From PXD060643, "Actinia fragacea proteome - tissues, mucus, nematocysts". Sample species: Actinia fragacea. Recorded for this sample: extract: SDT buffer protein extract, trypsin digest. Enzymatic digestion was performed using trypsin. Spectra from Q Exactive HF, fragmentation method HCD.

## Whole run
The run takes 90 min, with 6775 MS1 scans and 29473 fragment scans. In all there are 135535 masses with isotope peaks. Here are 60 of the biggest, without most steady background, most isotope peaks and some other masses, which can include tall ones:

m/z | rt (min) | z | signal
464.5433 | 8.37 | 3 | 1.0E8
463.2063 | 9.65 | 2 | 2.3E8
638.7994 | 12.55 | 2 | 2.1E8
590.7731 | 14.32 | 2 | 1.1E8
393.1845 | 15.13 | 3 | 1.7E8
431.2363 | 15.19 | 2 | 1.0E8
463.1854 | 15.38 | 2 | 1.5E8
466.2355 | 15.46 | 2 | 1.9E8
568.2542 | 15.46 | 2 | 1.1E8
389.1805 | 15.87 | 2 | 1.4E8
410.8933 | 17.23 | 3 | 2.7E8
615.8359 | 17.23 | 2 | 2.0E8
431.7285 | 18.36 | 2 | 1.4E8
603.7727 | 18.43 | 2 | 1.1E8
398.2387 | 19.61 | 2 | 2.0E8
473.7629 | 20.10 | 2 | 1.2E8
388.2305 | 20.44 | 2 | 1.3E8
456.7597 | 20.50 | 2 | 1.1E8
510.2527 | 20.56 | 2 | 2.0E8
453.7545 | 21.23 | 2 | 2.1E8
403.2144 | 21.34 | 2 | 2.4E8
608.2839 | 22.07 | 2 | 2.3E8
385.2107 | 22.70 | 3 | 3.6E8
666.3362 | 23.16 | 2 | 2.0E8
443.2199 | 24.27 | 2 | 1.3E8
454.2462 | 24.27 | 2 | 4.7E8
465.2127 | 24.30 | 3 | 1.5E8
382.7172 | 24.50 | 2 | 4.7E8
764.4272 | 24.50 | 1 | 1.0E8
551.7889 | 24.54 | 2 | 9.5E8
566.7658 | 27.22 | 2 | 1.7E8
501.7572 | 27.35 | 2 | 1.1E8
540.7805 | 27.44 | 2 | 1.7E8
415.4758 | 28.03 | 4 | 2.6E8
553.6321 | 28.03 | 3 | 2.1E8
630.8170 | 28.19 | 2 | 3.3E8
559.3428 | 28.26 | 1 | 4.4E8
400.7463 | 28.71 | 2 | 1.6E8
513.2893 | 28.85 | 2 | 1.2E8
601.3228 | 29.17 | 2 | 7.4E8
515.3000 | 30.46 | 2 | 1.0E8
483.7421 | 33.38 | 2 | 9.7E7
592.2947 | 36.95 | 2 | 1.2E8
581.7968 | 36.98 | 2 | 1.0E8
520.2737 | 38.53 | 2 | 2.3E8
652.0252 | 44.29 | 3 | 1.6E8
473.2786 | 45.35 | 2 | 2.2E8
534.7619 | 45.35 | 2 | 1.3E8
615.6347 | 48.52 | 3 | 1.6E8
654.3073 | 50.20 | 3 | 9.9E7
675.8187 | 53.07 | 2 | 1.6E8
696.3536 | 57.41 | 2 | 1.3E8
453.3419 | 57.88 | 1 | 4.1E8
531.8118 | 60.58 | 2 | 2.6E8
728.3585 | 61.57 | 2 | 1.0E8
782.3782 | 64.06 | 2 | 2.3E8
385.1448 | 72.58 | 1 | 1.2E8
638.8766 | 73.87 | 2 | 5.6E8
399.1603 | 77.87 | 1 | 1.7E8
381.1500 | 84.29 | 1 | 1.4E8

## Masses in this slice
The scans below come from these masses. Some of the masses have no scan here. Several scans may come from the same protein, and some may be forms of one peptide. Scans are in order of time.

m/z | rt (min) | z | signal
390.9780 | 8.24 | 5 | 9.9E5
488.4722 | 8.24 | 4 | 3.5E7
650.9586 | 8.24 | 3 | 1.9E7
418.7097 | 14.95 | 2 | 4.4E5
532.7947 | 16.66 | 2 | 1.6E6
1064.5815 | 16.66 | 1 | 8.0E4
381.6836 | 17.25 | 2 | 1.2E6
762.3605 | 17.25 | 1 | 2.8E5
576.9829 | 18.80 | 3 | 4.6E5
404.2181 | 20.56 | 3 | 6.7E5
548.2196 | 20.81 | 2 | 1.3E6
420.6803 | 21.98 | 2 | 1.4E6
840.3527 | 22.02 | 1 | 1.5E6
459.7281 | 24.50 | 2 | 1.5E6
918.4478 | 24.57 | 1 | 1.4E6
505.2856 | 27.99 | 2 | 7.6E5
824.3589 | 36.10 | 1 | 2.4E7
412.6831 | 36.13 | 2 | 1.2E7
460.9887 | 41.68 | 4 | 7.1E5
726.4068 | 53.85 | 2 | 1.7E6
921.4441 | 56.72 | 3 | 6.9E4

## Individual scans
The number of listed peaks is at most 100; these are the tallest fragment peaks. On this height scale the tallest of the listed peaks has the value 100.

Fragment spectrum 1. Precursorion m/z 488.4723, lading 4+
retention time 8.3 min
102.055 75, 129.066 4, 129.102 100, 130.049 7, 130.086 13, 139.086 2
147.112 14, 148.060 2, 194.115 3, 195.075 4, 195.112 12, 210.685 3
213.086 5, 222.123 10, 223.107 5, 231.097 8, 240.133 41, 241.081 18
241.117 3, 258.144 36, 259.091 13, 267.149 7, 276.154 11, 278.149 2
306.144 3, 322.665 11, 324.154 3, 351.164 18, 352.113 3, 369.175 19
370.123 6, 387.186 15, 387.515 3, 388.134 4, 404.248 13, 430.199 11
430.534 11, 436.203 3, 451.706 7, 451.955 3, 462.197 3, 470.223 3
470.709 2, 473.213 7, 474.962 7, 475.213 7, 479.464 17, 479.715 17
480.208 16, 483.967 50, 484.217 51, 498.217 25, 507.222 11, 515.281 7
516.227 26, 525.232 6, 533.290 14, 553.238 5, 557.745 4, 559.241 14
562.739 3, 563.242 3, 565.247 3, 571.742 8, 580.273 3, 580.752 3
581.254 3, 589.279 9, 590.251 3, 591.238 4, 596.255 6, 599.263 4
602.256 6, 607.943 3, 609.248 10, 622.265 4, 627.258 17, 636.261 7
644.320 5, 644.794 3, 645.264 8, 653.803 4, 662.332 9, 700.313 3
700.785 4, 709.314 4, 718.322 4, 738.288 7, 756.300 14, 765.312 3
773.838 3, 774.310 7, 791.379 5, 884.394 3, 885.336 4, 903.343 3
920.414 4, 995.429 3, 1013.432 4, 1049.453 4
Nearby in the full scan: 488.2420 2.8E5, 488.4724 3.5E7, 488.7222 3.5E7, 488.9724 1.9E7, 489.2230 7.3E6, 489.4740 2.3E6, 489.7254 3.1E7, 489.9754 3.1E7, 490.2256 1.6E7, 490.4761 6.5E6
Peak assignments:
ion	m/z
y1 +K	147.112
b2 +EE	259.091
b3 +E	388.134
b4 +K	516.227
b5 +E	645.264
b6 2+ +K	387.186
y1-H2O	129.102
y1-NH3	130.086
y9-NH3 2+	479.715
y13-NH3 2+	709.314
b2-H2O	241.081
b3-H2O	370.123
b4-H2O	498.217
b5-H2O	627.258
a1	102.055
a2	231.097
parent-NH3 4+	483.967
int. EKEK	515.281
parent-NH3 4+ isotope	484.217
Top hit: EEEKEKSDQNANTNDAK picked at isotope +1 (0.85)

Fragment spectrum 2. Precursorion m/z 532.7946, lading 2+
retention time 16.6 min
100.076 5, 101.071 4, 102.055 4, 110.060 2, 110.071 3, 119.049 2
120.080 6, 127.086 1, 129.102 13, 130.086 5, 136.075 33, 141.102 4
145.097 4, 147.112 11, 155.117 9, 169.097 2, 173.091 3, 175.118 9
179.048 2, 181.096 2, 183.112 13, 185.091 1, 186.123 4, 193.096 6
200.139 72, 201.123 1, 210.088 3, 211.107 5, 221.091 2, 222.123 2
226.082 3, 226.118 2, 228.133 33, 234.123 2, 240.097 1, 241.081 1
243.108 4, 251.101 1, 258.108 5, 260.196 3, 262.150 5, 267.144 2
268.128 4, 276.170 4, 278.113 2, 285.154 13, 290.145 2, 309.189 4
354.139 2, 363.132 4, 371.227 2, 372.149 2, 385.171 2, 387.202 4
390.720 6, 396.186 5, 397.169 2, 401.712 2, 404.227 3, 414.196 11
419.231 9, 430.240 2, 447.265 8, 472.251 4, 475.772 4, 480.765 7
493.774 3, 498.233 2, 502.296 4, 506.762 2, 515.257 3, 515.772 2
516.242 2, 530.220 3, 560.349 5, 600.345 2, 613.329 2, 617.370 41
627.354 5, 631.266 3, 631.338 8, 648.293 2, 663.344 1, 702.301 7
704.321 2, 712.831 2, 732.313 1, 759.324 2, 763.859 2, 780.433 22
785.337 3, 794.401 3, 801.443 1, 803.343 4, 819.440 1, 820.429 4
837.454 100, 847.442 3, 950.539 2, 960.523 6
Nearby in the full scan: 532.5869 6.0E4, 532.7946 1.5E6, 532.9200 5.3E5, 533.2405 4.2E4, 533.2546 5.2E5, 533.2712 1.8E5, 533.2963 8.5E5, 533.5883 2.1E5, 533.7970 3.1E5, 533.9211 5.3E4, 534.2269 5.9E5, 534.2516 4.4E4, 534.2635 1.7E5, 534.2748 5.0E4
Peak assignments:
ion	m/z
y1 +R	175.118
y2 +S	262.150
y3 +K[Carbamidomethyl]	447.265
y4 +L	560.349
y5 +G	617.370
y5 2+	309.189
y6 +Y	780.433
y6 2+	390.720
y7 +G	837.454
y7 2+	419.231
y8 +L	950.539
y8 2+	475.772
b2 +NL	228.133
b3 +G	285.154
y3-NH3	430.240
y5-NH3	600.345
y7-H2O	819.440
y7-NH3	820.429
b2-NH3	211.107
b3-H2O	267.144
b3-NH3	268.128
a2	200.139
int. GY-CO	193.096
int. GY	221.091
int. GYG	278.113
Imm-Y	136.075
Top hit: NLGYGLK[Carbamidomethyl]SR (0.90)

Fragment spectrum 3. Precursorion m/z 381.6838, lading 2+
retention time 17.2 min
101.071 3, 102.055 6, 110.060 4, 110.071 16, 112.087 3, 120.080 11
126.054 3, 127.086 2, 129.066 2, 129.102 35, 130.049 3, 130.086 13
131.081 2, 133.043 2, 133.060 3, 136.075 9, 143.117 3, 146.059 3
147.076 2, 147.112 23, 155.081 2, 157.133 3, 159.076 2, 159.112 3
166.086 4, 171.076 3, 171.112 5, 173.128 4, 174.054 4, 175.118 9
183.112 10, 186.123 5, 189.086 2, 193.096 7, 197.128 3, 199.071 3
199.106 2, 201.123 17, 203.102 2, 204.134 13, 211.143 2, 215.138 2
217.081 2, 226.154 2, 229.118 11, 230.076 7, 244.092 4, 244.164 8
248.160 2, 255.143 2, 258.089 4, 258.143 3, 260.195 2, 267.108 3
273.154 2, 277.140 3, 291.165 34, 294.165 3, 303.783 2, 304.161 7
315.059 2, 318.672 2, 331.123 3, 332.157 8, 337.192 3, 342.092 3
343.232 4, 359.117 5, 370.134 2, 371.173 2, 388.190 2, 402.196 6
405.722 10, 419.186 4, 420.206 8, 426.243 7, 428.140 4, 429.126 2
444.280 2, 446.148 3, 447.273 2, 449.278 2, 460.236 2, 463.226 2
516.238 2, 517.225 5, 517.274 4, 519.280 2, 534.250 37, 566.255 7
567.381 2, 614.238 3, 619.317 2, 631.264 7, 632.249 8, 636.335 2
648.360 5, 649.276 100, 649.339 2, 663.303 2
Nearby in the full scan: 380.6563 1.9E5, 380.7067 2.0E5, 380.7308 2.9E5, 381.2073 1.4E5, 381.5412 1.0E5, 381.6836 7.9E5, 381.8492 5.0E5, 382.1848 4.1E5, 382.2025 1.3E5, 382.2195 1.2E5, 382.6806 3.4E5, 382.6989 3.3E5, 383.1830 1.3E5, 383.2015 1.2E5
Peak assignments:
ion	m/z
y1 +K	147.112
y2 +G	204.134
y3 +S	291.165
y4 +E	420.206
y5 +N	534.250
y6 +D	649.276
b2 +ID	229.118
y1-H2O	129.102
y1-NH3	130.086
y2-H2O	186.123
y3-H2O	273.154
y4-H2O	402.196
y5-H2O	516.238
y5-NH3	517.225
y6-H2O	631.264
y6-NH3	632.249
a2	201.123
int. ES-CO	189.086
int. ES-H2O	199.071
int. ES	217.081
int. DN	230.076
int. NE	244.092
int. NES	331.123
int. DNE	359.117
int. DNES	446.148
Imm-E	102.055
Top hit: IDNESGK (0.99)

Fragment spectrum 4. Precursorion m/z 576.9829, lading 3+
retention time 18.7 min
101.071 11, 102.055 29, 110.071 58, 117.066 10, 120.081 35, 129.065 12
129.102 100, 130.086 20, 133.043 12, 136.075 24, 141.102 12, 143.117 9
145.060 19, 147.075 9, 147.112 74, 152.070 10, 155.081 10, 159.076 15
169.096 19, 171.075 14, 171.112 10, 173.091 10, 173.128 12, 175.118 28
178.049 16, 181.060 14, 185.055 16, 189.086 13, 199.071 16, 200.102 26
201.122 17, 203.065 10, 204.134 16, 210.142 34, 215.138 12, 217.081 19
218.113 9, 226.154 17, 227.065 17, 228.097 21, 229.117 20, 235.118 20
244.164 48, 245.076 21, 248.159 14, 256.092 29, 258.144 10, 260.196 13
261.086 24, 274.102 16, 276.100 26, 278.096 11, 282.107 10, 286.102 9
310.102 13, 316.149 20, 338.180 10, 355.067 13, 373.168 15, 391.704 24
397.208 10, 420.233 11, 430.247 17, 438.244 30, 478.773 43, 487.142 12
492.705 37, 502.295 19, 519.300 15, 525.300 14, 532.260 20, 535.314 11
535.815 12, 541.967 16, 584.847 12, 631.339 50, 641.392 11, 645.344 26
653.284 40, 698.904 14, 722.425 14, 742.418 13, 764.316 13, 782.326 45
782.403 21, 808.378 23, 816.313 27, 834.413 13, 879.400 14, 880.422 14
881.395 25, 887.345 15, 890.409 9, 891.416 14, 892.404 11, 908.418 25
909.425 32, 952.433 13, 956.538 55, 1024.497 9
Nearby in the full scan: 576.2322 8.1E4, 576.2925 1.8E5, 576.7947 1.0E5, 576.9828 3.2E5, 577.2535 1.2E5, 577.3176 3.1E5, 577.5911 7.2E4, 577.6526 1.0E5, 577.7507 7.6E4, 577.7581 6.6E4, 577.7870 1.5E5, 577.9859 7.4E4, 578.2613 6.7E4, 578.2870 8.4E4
Peak assignments:
ion	m/z
y1 +K	147.112
y2 +G	204.134
y4 +PH	438.244
y6 +K[Carbamidomethyl]V	722.425
y7 2+ +H	430.247
y8 +P	956.538
y8 2+	478.773
y9 2+ +L	535.314
y10 2+ +V	584.847
y11 2+ +I	641.392
y12 2+ +D	698.904
y13 2+ +S	742.418
b2 +SG	145.060
y1-H2O	129.102
y1-NH3	130.086
y4-H2O	420.233
b3-H2O	228.097
a2	117.066
a3	218.113
int. SDI	316.149
int. PHK[Carbamidomethyl]V	519.300
Imm-H	110.071
y9 2+ isotope	535.815
Top hit: SGTSDIVLPHK[Carbamidomethyl]VPHGK (0.70)

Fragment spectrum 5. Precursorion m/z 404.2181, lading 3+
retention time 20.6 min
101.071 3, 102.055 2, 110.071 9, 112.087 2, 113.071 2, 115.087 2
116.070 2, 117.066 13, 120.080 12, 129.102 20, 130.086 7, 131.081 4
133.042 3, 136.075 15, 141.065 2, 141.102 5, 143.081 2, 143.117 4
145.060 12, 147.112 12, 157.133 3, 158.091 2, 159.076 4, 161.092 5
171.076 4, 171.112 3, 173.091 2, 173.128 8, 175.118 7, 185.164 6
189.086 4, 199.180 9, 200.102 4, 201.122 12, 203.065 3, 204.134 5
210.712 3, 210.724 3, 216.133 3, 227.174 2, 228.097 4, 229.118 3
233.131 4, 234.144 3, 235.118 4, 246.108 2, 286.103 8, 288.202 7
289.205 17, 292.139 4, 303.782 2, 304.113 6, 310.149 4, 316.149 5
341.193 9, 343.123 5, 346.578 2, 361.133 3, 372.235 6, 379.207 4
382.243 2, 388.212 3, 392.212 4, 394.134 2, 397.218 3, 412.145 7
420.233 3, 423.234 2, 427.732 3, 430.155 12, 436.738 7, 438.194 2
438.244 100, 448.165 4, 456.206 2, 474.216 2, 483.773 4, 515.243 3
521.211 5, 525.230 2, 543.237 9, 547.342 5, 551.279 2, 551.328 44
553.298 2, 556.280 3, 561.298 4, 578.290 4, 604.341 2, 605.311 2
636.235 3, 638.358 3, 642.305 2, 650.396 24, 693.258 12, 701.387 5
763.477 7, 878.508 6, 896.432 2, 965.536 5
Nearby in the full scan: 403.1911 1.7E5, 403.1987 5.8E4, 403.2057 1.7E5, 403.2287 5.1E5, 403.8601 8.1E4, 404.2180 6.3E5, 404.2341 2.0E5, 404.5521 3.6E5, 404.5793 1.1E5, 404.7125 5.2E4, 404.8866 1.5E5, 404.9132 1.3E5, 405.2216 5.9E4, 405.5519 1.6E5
Peak assignments:
ion	m/z
y1 +K	147.112
y2 +H[Carbamidomethyl]	341.193
y3 +P	438.244
y4 +L	551.328
y5 +V	650.396
y6 +I	763.477
y6 2+	382.243
y7 +D	878.508
y8 +S	965.536
b2 +SG	145.060
b3 +T	246.108
b5 +SD	448.165
y1-H2O	129.102
y1-NH3	130.086
y3-H2O	420.233
y10-H2O 2+	553.298
b3-H2O	228.097
b5-H2O	430.155
b6-H2O	543.237
b7-H2O	642.305
a2	117.066
int. GT-CO	131.081
int. GT-H2O	141.065
int. GT	159.076
int. TS-CO	161.092
int. TS-H2O	171.076
int. TS	189.086
int. DI-CO	201.122
int. SD	203.065
int. DI	229.118
int. TSD-H2O	286.103
int. PH[Carbamidomethyl]	292.139
int. TSD	304.113
int. SDI	316.149
int. GTSD	361.133
Imm-H	110.071
Top hit: SGTSDIVLPH[Carbamidomethyl]K (0.75)

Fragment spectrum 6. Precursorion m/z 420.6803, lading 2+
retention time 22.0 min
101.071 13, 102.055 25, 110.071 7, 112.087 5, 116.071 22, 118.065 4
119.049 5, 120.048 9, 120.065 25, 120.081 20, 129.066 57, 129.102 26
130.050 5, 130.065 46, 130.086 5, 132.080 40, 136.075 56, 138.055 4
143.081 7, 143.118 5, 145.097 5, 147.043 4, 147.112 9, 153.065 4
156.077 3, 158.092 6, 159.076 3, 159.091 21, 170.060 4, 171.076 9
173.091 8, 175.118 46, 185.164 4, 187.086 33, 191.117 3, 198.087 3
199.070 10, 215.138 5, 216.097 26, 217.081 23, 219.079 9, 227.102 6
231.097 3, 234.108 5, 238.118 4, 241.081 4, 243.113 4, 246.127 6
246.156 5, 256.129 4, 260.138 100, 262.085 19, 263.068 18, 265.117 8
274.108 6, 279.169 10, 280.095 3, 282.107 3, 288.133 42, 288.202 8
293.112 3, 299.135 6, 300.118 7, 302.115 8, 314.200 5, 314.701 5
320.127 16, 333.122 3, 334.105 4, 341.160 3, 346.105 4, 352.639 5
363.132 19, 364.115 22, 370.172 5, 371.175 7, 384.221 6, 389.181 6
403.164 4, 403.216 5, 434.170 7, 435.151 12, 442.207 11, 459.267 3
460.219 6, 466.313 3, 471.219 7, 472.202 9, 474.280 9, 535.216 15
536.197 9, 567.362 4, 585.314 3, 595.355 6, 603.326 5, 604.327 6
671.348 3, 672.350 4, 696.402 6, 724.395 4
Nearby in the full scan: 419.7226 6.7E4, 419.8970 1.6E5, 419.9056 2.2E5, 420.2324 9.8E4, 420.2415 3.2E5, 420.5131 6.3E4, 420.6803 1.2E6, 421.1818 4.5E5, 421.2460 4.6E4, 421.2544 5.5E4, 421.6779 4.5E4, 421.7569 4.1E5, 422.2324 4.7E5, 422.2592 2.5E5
Peak assignments:
ion	m/z
y1 +T	120.065
y2 +N	234.108
b2 +TW	288.133
b3 +T	389.181
b4 +A	460.219
y1-H2O	102.055
y2-H2O	216.097
y2-NH3	217.081
y3-H2O	363.132
y3-NH3	364.115
y4-H2O	434.170
y4-NH3	435.151
y5-H2O	535.216
y5-NH3	536.197
b3-H2O	371.175
b4-H2O	442.207
a2	260.138
int. TAM[Oxidation]-H2O	302.115
int. TAM[Oxidation]	320.127
int. AM[Oxidation]N	333.122
Imm-W	159.091
Top hit: TWTAM[Oxidation]NT (0.98)

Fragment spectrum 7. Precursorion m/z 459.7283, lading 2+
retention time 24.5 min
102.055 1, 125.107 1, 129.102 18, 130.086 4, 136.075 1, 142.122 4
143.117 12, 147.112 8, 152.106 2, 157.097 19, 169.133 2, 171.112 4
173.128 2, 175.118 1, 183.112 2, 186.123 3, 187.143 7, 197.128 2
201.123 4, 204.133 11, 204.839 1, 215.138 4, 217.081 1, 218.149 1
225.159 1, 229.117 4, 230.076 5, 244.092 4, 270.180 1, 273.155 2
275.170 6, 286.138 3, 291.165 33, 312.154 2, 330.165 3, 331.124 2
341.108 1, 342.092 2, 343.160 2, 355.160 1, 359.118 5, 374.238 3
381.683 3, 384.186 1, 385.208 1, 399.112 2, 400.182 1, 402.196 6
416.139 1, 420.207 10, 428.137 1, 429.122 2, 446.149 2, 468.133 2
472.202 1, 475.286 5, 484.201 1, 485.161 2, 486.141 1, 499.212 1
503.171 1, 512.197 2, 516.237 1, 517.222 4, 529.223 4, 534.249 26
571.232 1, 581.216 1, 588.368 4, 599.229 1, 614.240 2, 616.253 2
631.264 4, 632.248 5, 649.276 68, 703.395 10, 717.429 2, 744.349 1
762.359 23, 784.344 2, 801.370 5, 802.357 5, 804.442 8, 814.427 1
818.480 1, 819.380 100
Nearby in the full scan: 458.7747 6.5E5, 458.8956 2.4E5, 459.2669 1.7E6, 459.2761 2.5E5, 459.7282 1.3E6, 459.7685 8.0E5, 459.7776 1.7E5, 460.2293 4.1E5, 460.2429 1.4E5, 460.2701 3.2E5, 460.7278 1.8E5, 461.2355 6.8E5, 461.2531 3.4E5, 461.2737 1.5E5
Compared with scan 3, this peptide measures about 156.09 Da heavier. Shared peaks include that scan's y1, y2, y3, y4, y5 and y6. Shifted by that mass: that scan's b2 to 385.208 (b4 here).
Peak assignments:
ion	m/z
y1 +K	147.112
y2 +G	204.133
y3 +S	291.165
y4 +E	420.207
y5 +N	534.249
y6 +D	649.276
y7 +I	762.359
y7 2+	381.683
y8 +G	819.380
b2 +VG	157.097
b3 +I	270.180
b4 +D	385.208
y1-NH3	130.086
y2-H2O	186.123
y3-H2O	273.155
y4-H2O	402.196
y5-H2O	516.237
y5-NH3	517.222
y6-H2O	631.264
y6-NH3	632.248
y7-H2O	744.349
y8-H2O	801.370
y8-NH3	802.357
a2	129.102
int. GI-CO	143.117
int. GI	171.112
int. ID-CO	201.123
int. ES	217.081
int. ID	229.117
int. DN	230.076
int. NE	244.092
int. GID	286.138
int. NES	331.124
int. DNE-H2O	341.108
int. IDN	343.160
int. DNE	359.118
int. GIDN	400.182
int. DNES	446.149
int. IDNE	472.202
Imm-E	102.055
Top hit: VGIDNESGK (0.99)

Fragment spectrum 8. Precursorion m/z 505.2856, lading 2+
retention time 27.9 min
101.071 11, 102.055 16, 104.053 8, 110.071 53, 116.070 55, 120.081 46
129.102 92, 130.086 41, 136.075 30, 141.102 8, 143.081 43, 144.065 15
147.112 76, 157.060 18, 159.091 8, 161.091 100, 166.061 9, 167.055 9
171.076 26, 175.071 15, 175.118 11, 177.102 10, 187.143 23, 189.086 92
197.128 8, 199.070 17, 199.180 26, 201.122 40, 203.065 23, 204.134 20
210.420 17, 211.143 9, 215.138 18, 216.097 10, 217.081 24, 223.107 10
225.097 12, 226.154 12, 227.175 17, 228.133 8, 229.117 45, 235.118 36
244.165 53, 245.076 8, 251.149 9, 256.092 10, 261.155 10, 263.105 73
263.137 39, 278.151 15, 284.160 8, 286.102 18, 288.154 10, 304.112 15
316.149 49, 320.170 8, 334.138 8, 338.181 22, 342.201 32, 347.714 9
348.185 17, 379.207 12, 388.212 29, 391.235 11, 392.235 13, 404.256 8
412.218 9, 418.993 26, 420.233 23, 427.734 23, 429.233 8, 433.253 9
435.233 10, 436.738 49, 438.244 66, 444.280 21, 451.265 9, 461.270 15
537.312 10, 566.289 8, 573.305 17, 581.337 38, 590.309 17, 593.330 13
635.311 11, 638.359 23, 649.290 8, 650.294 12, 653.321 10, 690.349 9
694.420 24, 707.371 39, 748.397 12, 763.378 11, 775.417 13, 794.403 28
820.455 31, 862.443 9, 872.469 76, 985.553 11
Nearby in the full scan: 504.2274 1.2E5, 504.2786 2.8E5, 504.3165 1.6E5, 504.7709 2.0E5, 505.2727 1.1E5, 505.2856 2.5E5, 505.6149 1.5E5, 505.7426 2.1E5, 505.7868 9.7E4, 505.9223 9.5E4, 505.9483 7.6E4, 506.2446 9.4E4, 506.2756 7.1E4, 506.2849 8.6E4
Peak assignments:
ion	m/z
y1 +K	147.112
y2 +P	244.165
y4 +SL	444.280
y5 +H	581.337
y6 +I	694.420
y6 2+	347.714
y7 2+ +I	404.256
b2 +SD	203.065
b3 +I	316.149
b4 +I	429.233
b5 +H	566.289
b6 +S	653.321
y1-H2O	129.102
y1-NH3	130.086
y2-H2O	226.154
b6-H2O	635.311
b7-H2O	748.397
a2	175.071
a3	288.154
Imm-H	110.071
Top hit: SDIIHSLPK (0.99)

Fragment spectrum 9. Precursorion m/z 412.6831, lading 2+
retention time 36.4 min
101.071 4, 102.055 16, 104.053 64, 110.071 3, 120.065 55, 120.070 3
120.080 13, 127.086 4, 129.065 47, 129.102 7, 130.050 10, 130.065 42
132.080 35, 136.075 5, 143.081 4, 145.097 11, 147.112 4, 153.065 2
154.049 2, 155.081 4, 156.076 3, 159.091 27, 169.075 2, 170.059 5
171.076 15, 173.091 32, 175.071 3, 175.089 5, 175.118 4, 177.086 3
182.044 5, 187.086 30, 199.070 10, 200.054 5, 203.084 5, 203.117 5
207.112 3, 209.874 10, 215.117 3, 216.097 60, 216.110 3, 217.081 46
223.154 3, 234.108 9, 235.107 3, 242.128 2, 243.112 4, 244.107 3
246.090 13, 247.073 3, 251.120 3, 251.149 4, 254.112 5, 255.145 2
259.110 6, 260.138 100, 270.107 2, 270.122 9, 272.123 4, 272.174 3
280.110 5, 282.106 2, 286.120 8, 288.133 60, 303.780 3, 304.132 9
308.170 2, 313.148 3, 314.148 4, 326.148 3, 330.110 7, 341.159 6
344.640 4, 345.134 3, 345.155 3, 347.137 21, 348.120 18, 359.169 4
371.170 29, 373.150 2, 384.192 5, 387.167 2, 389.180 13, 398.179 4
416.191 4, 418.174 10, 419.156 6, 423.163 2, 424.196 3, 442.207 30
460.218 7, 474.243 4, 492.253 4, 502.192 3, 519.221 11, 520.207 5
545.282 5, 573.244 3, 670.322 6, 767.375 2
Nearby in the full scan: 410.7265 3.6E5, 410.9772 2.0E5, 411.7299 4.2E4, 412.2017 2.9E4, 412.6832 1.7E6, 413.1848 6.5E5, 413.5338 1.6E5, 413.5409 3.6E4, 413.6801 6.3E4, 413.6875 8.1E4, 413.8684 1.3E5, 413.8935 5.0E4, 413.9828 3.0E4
Relative to scan 6, the neutral mass is about 15.99 Da lighter. Recurring here: that scan's b2, b3, b4, y1 and y2.
Peak assignments:
ion	m/z
y1 +T	120.065
y2 +N	234.108
b2 +TW	288.133
b3 +T	389.180
b4 +A	460.218
y1-H2O	102.055
y2-H2O	216.097
y2-NH3	217.081
y3-H2O	347.137
y3-NH3	348.120
y4-H2O	418.174
y4-NH3	419.156
y5-H2O	519.221
y5-NH3	520.207
b2-H2O	270.122
b3-H2O	371.170
b4-H2O	442.207
b5-H2O	573.244
a2	260.138
int. TA-CO	145.097
int. TA-H2O	155.081
int. TA	173.091
int. AM-CO	175.089
int. AM	203.084
int. MN	246.090
int. TAM-H2O	286.120
int. TAM	304.132
int. WTA-H2O	341.159
int. WTA	359.169
Imm-M	104.053
Imm-W	159.091
Top hit: TWTAMNT (0.98)

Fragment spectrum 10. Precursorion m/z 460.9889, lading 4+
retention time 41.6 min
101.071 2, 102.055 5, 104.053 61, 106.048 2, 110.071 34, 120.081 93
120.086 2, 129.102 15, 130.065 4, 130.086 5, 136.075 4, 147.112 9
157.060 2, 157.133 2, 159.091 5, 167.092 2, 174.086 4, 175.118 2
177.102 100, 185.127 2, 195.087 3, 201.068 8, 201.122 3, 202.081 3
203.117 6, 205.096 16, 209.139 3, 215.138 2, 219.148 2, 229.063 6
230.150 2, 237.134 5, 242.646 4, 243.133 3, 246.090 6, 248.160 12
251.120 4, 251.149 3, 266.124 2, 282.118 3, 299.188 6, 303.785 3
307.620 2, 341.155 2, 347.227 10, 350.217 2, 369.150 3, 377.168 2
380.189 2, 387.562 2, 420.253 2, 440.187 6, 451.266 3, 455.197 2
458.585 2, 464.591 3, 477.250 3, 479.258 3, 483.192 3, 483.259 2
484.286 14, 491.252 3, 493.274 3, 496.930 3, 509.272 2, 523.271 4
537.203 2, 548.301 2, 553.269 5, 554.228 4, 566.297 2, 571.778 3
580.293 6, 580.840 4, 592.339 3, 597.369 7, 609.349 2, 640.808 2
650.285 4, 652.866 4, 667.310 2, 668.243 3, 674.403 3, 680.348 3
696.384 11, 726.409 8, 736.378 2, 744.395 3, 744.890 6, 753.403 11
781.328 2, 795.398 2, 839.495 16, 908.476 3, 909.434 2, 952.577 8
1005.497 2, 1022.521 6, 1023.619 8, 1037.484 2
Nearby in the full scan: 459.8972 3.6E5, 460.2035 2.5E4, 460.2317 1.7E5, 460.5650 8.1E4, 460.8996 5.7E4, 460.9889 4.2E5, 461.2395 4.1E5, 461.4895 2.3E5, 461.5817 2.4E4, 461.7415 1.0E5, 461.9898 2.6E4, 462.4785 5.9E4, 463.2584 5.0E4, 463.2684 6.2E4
Peak assignments:
ion	m/z
y1 +K	147.112
y2 +T	248.160
y3 +V	347.227
y4 +H	484.286
y4 2+	242.646
y5 +I	597.369
y5 2+	299.188
y6 +E	726.409
y7 +L	839.495
y7 2+	420.253
y8 +I	952.577
y9 +A	1023.619
y10 2+ +H	580.840
y10 3+	387.562
y11 2+ +G	609.349
y12 2+ +S	652.866
y13 2+ +S	696.384
y13 3+	464.591
y14 2+ +N	753.403
b2 +GF	205.096
y1-H2O	129.102
y1-NH3	130.086
y2-H2O	230.150
y14-H2O 2+	744.395
y14-NH3 2+	744.890
a2	177.102
int. AI-CO	157.133
int. GH-CO	167.092
int. NS-CO	174.086
int. AI	185.127
int. GH	195.087
int. VT	201.122
int. NS	202.081
int. HV-CO	209.139
int. LE-CO	215.138
int. HV	237.134
int. LE	243.133
int. MN	246.090
int. IH	251.149
int. GHA	266.124
int. SGH	282.118
int. IHV	350.217
int. SSGH	369.150
int. EIH	380.189
int. IHVT	451.266
int. EIHV	479.258
int. LEIH	493.274
Imm-E	102.055
Imm-M	104.053
Imm-H	110.071
Imm-F	120.081
Top hit: GFMNSSGHAILEIHVTK (0.99)

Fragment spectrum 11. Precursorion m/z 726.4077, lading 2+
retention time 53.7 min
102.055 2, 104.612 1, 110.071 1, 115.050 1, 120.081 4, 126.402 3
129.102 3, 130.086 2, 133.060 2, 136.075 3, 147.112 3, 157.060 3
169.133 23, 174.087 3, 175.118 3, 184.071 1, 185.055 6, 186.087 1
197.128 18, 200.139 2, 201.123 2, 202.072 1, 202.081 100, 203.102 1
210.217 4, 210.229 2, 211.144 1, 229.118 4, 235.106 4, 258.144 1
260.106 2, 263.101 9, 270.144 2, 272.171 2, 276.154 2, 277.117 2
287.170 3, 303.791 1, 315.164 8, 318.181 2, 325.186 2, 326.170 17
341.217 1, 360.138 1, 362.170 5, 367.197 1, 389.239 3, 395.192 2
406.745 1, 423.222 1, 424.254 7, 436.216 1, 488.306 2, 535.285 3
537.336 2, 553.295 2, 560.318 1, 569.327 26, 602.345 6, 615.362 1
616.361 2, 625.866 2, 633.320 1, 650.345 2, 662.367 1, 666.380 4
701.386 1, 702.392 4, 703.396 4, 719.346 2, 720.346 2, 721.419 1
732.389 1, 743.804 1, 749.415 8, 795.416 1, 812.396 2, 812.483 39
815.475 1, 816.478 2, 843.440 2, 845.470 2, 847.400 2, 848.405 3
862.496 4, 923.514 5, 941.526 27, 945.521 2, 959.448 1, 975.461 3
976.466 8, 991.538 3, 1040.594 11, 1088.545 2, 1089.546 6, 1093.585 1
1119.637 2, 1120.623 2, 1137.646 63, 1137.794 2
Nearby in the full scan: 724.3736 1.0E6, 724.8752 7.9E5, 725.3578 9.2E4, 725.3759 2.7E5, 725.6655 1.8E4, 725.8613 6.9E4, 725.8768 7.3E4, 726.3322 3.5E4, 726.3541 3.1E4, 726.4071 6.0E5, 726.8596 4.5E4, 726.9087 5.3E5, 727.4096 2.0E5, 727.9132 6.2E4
Peak assignments:
ion	m/z
y1 +K	147.112
y2 +E	276.154
y3 +L	389.239
y4 +V	488.306
y5 +N	602.345
y7 +PI	812.483
y7 2+	406.745
y8 +E	941.526
y9 +V	1040.594
y10 +P	1137.646
y10 2+	569.327
y11 2+ +I	625.866
b2 +SN	202.081
b3 +I	315.164
y1-H2O	129.102
y1-NH3	130.086
y2-H2O	258.144
y8-H2O	923.514
y10-H2O	1119.637
y10-NH3	1120.623
y10-H2O 2+	560.318
b2-H2O	184.071
b2-NH3	185.055
b4-NH3	395.192
b7-NH3	720.346
a2	174.087
a3	287.170
int. PV-CO	169.133
int. PV	197.128
int. VE-CO	201.123
int. IP	211.144
int. VE	229.118
int. NIP	325.186
int. PVE	326.170
int. PVEP	423.222
int. NIPV	424.254
int. PINVL	537.336
int. PVEPIN	650.345
int. PINVLE	666.380
Imm-E	102.055
Top hit: SNIPVEPINVLEK (0.99)

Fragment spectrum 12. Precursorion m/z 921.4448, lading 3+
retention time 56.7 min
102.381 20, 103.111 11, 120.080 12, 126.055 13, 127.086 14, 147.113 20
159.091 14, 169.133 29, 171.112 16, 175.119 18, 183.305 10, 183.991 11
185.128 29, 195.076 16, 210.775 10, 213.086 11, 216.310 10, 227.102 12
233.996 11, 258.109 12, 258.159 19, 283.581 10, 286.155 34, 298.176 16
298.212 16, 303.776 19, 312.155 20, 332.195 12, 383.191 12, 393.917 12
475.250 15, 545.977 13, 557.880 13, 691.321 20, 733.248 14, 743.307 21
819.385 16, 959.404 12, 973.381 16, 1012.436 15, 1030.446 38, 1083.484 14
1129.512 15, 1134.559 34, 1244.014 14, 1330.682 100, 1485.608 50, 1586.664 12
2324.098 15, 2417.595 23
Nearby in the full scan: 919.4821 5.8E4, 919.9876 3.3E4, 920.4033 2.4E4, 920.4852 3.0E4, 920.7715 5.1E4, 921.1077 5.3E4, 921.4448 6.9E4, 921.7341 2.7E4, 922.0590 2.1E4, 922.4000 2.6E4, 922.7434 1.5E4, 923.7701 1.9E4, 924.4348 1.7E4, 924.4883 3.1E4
Peak assignments:
ion	m/z
y1 +K	147.113
y4 +QAE	475.250
y6 +SE	691.321
y7 +Q	819.385
y10 +TLT	1134.559
y12 +PV	1330.682
b2 +VW	286.155
b8	959.404
b9 +A	1030.446
b10 +V	1129.512
b9-H2O	1012.436
a2	258.159
int. PVT	298.176
Imm-W	159.091
Top hit: VWTQDDDVAVETAPVTLTQSEQAEK picked at isotope +2 (0.90)

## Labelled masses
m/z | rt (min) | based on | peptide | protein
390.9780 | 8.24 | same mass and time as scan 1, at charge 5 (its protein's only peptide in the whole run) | EEEKEKSDQNANTNDAK picked at isotope +1 | Arginine kinase-like (A0A6P8J6I9) (rests on one peptide)
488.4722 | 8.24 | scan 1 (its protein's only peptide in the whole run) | EEEKEKSDQNANTNDAK picked at isotope +1 | Arginine kinase-like (A0A6P8J6I9) (rests on one peptide)
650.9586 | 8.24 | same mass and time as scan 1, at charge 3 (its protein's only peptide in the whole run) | EEEKEKSDQNANTNDAK picked at isotope +1 | Arginine kinase-like (A0A6P8J6I9) (rests on one peptide)
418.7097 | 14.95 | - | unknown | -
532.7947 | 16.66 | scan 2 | NLGYGLK[Carbamidomethyl]SR | a variant or close relative of DELTA-actitoxin-Afr1a (B9W5G6)
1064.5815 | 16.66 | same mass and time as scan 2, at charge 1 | NLGYGLK[Carbamidomethyl]SR | a variant or close relative of DELTA-actitoxin-Afr1a (B9W5G6)
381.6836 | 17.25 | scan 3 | IDNESGK | DELTA-actitoxin-Afr1a (B9W5G6)
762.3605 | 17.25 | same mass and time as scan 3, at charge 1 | IDNESGK | DELTA-actitoxin-Afr1a (B9W5G6)
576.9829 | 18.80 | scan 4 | SGTSDIVLPHK[Carbamidomethyl]VPHGK (uncertain) | a variant or close relative of DELTA-actitoxin-Afr1a (B9W5G6), if the peptide is right
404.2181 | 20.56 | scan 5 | SGTSDIVLPH[Carbamidomethyl]K (uncertain) | DELTA-actitoxin-Afr1a (B9W5G6), if the peptide is right
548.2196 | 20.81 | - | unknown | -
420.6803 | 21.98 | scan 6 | TWTAM[Oxidation]NT | DELTA-actitoxin-Afr1a (B9W5G6)
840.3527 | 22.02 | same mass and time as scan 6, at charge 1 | TWTAM[Oxidation]NT | DELTA-actitoxin-Afr1a (B9W5G6)
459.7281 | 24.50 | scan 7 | VGIDNESGK | DELTA-actitoxin-Afr1a (B9W5G6)
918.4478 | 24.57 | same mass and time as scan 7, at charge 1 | VGIDNESGK | DELTA-actitoxin-Afr1a (B9W5G6)
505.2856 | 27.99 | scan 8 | SDIIHSLPK | Collagen alpha-1(II) chain-like (A0A6P8JA94)
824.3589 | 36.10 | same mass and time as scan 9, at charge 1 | TWTAMNT | DELTA-actitoxin-Afr1a (B9W5G6)
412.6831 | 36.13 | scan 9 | TWTAMNT | DELTA-actitoxin-Afr1a (B9W5G6)
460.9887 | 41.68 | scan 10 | GFMNSSGHAILEIHVTK | DELTA-actitoxin-Afr1a (B9W5G6)
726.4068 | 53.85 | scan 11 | SNIPVEPINVLEK | Collagen alpha-1(II) chain-like (A0A6P8JA94)
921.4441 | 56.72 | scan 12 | VWTQDDDVAVETAPVTLTQSEQAEK picked at isotope +2 | Collagen alpha-1(II) chain-like (A0A6P8JA94)

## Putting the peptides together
- Scans 2, 3, 6, 7, 9 and 10: 5 peptides of DELTA-actitoxin-Afr1a (B9W5G6, Actinia fragacea) or of its close relatives. Scans 4 and 5 may belong here too.
- Scans 8, 11 and 12: 3 peptides of Collagen alpha-1(II) chain-like (LOC116307612, A0A6P8JA94, Actinia tenebrosa). These scans cover residues 746-758, 1159-1167 and 1247-1271 of its 1446 residues.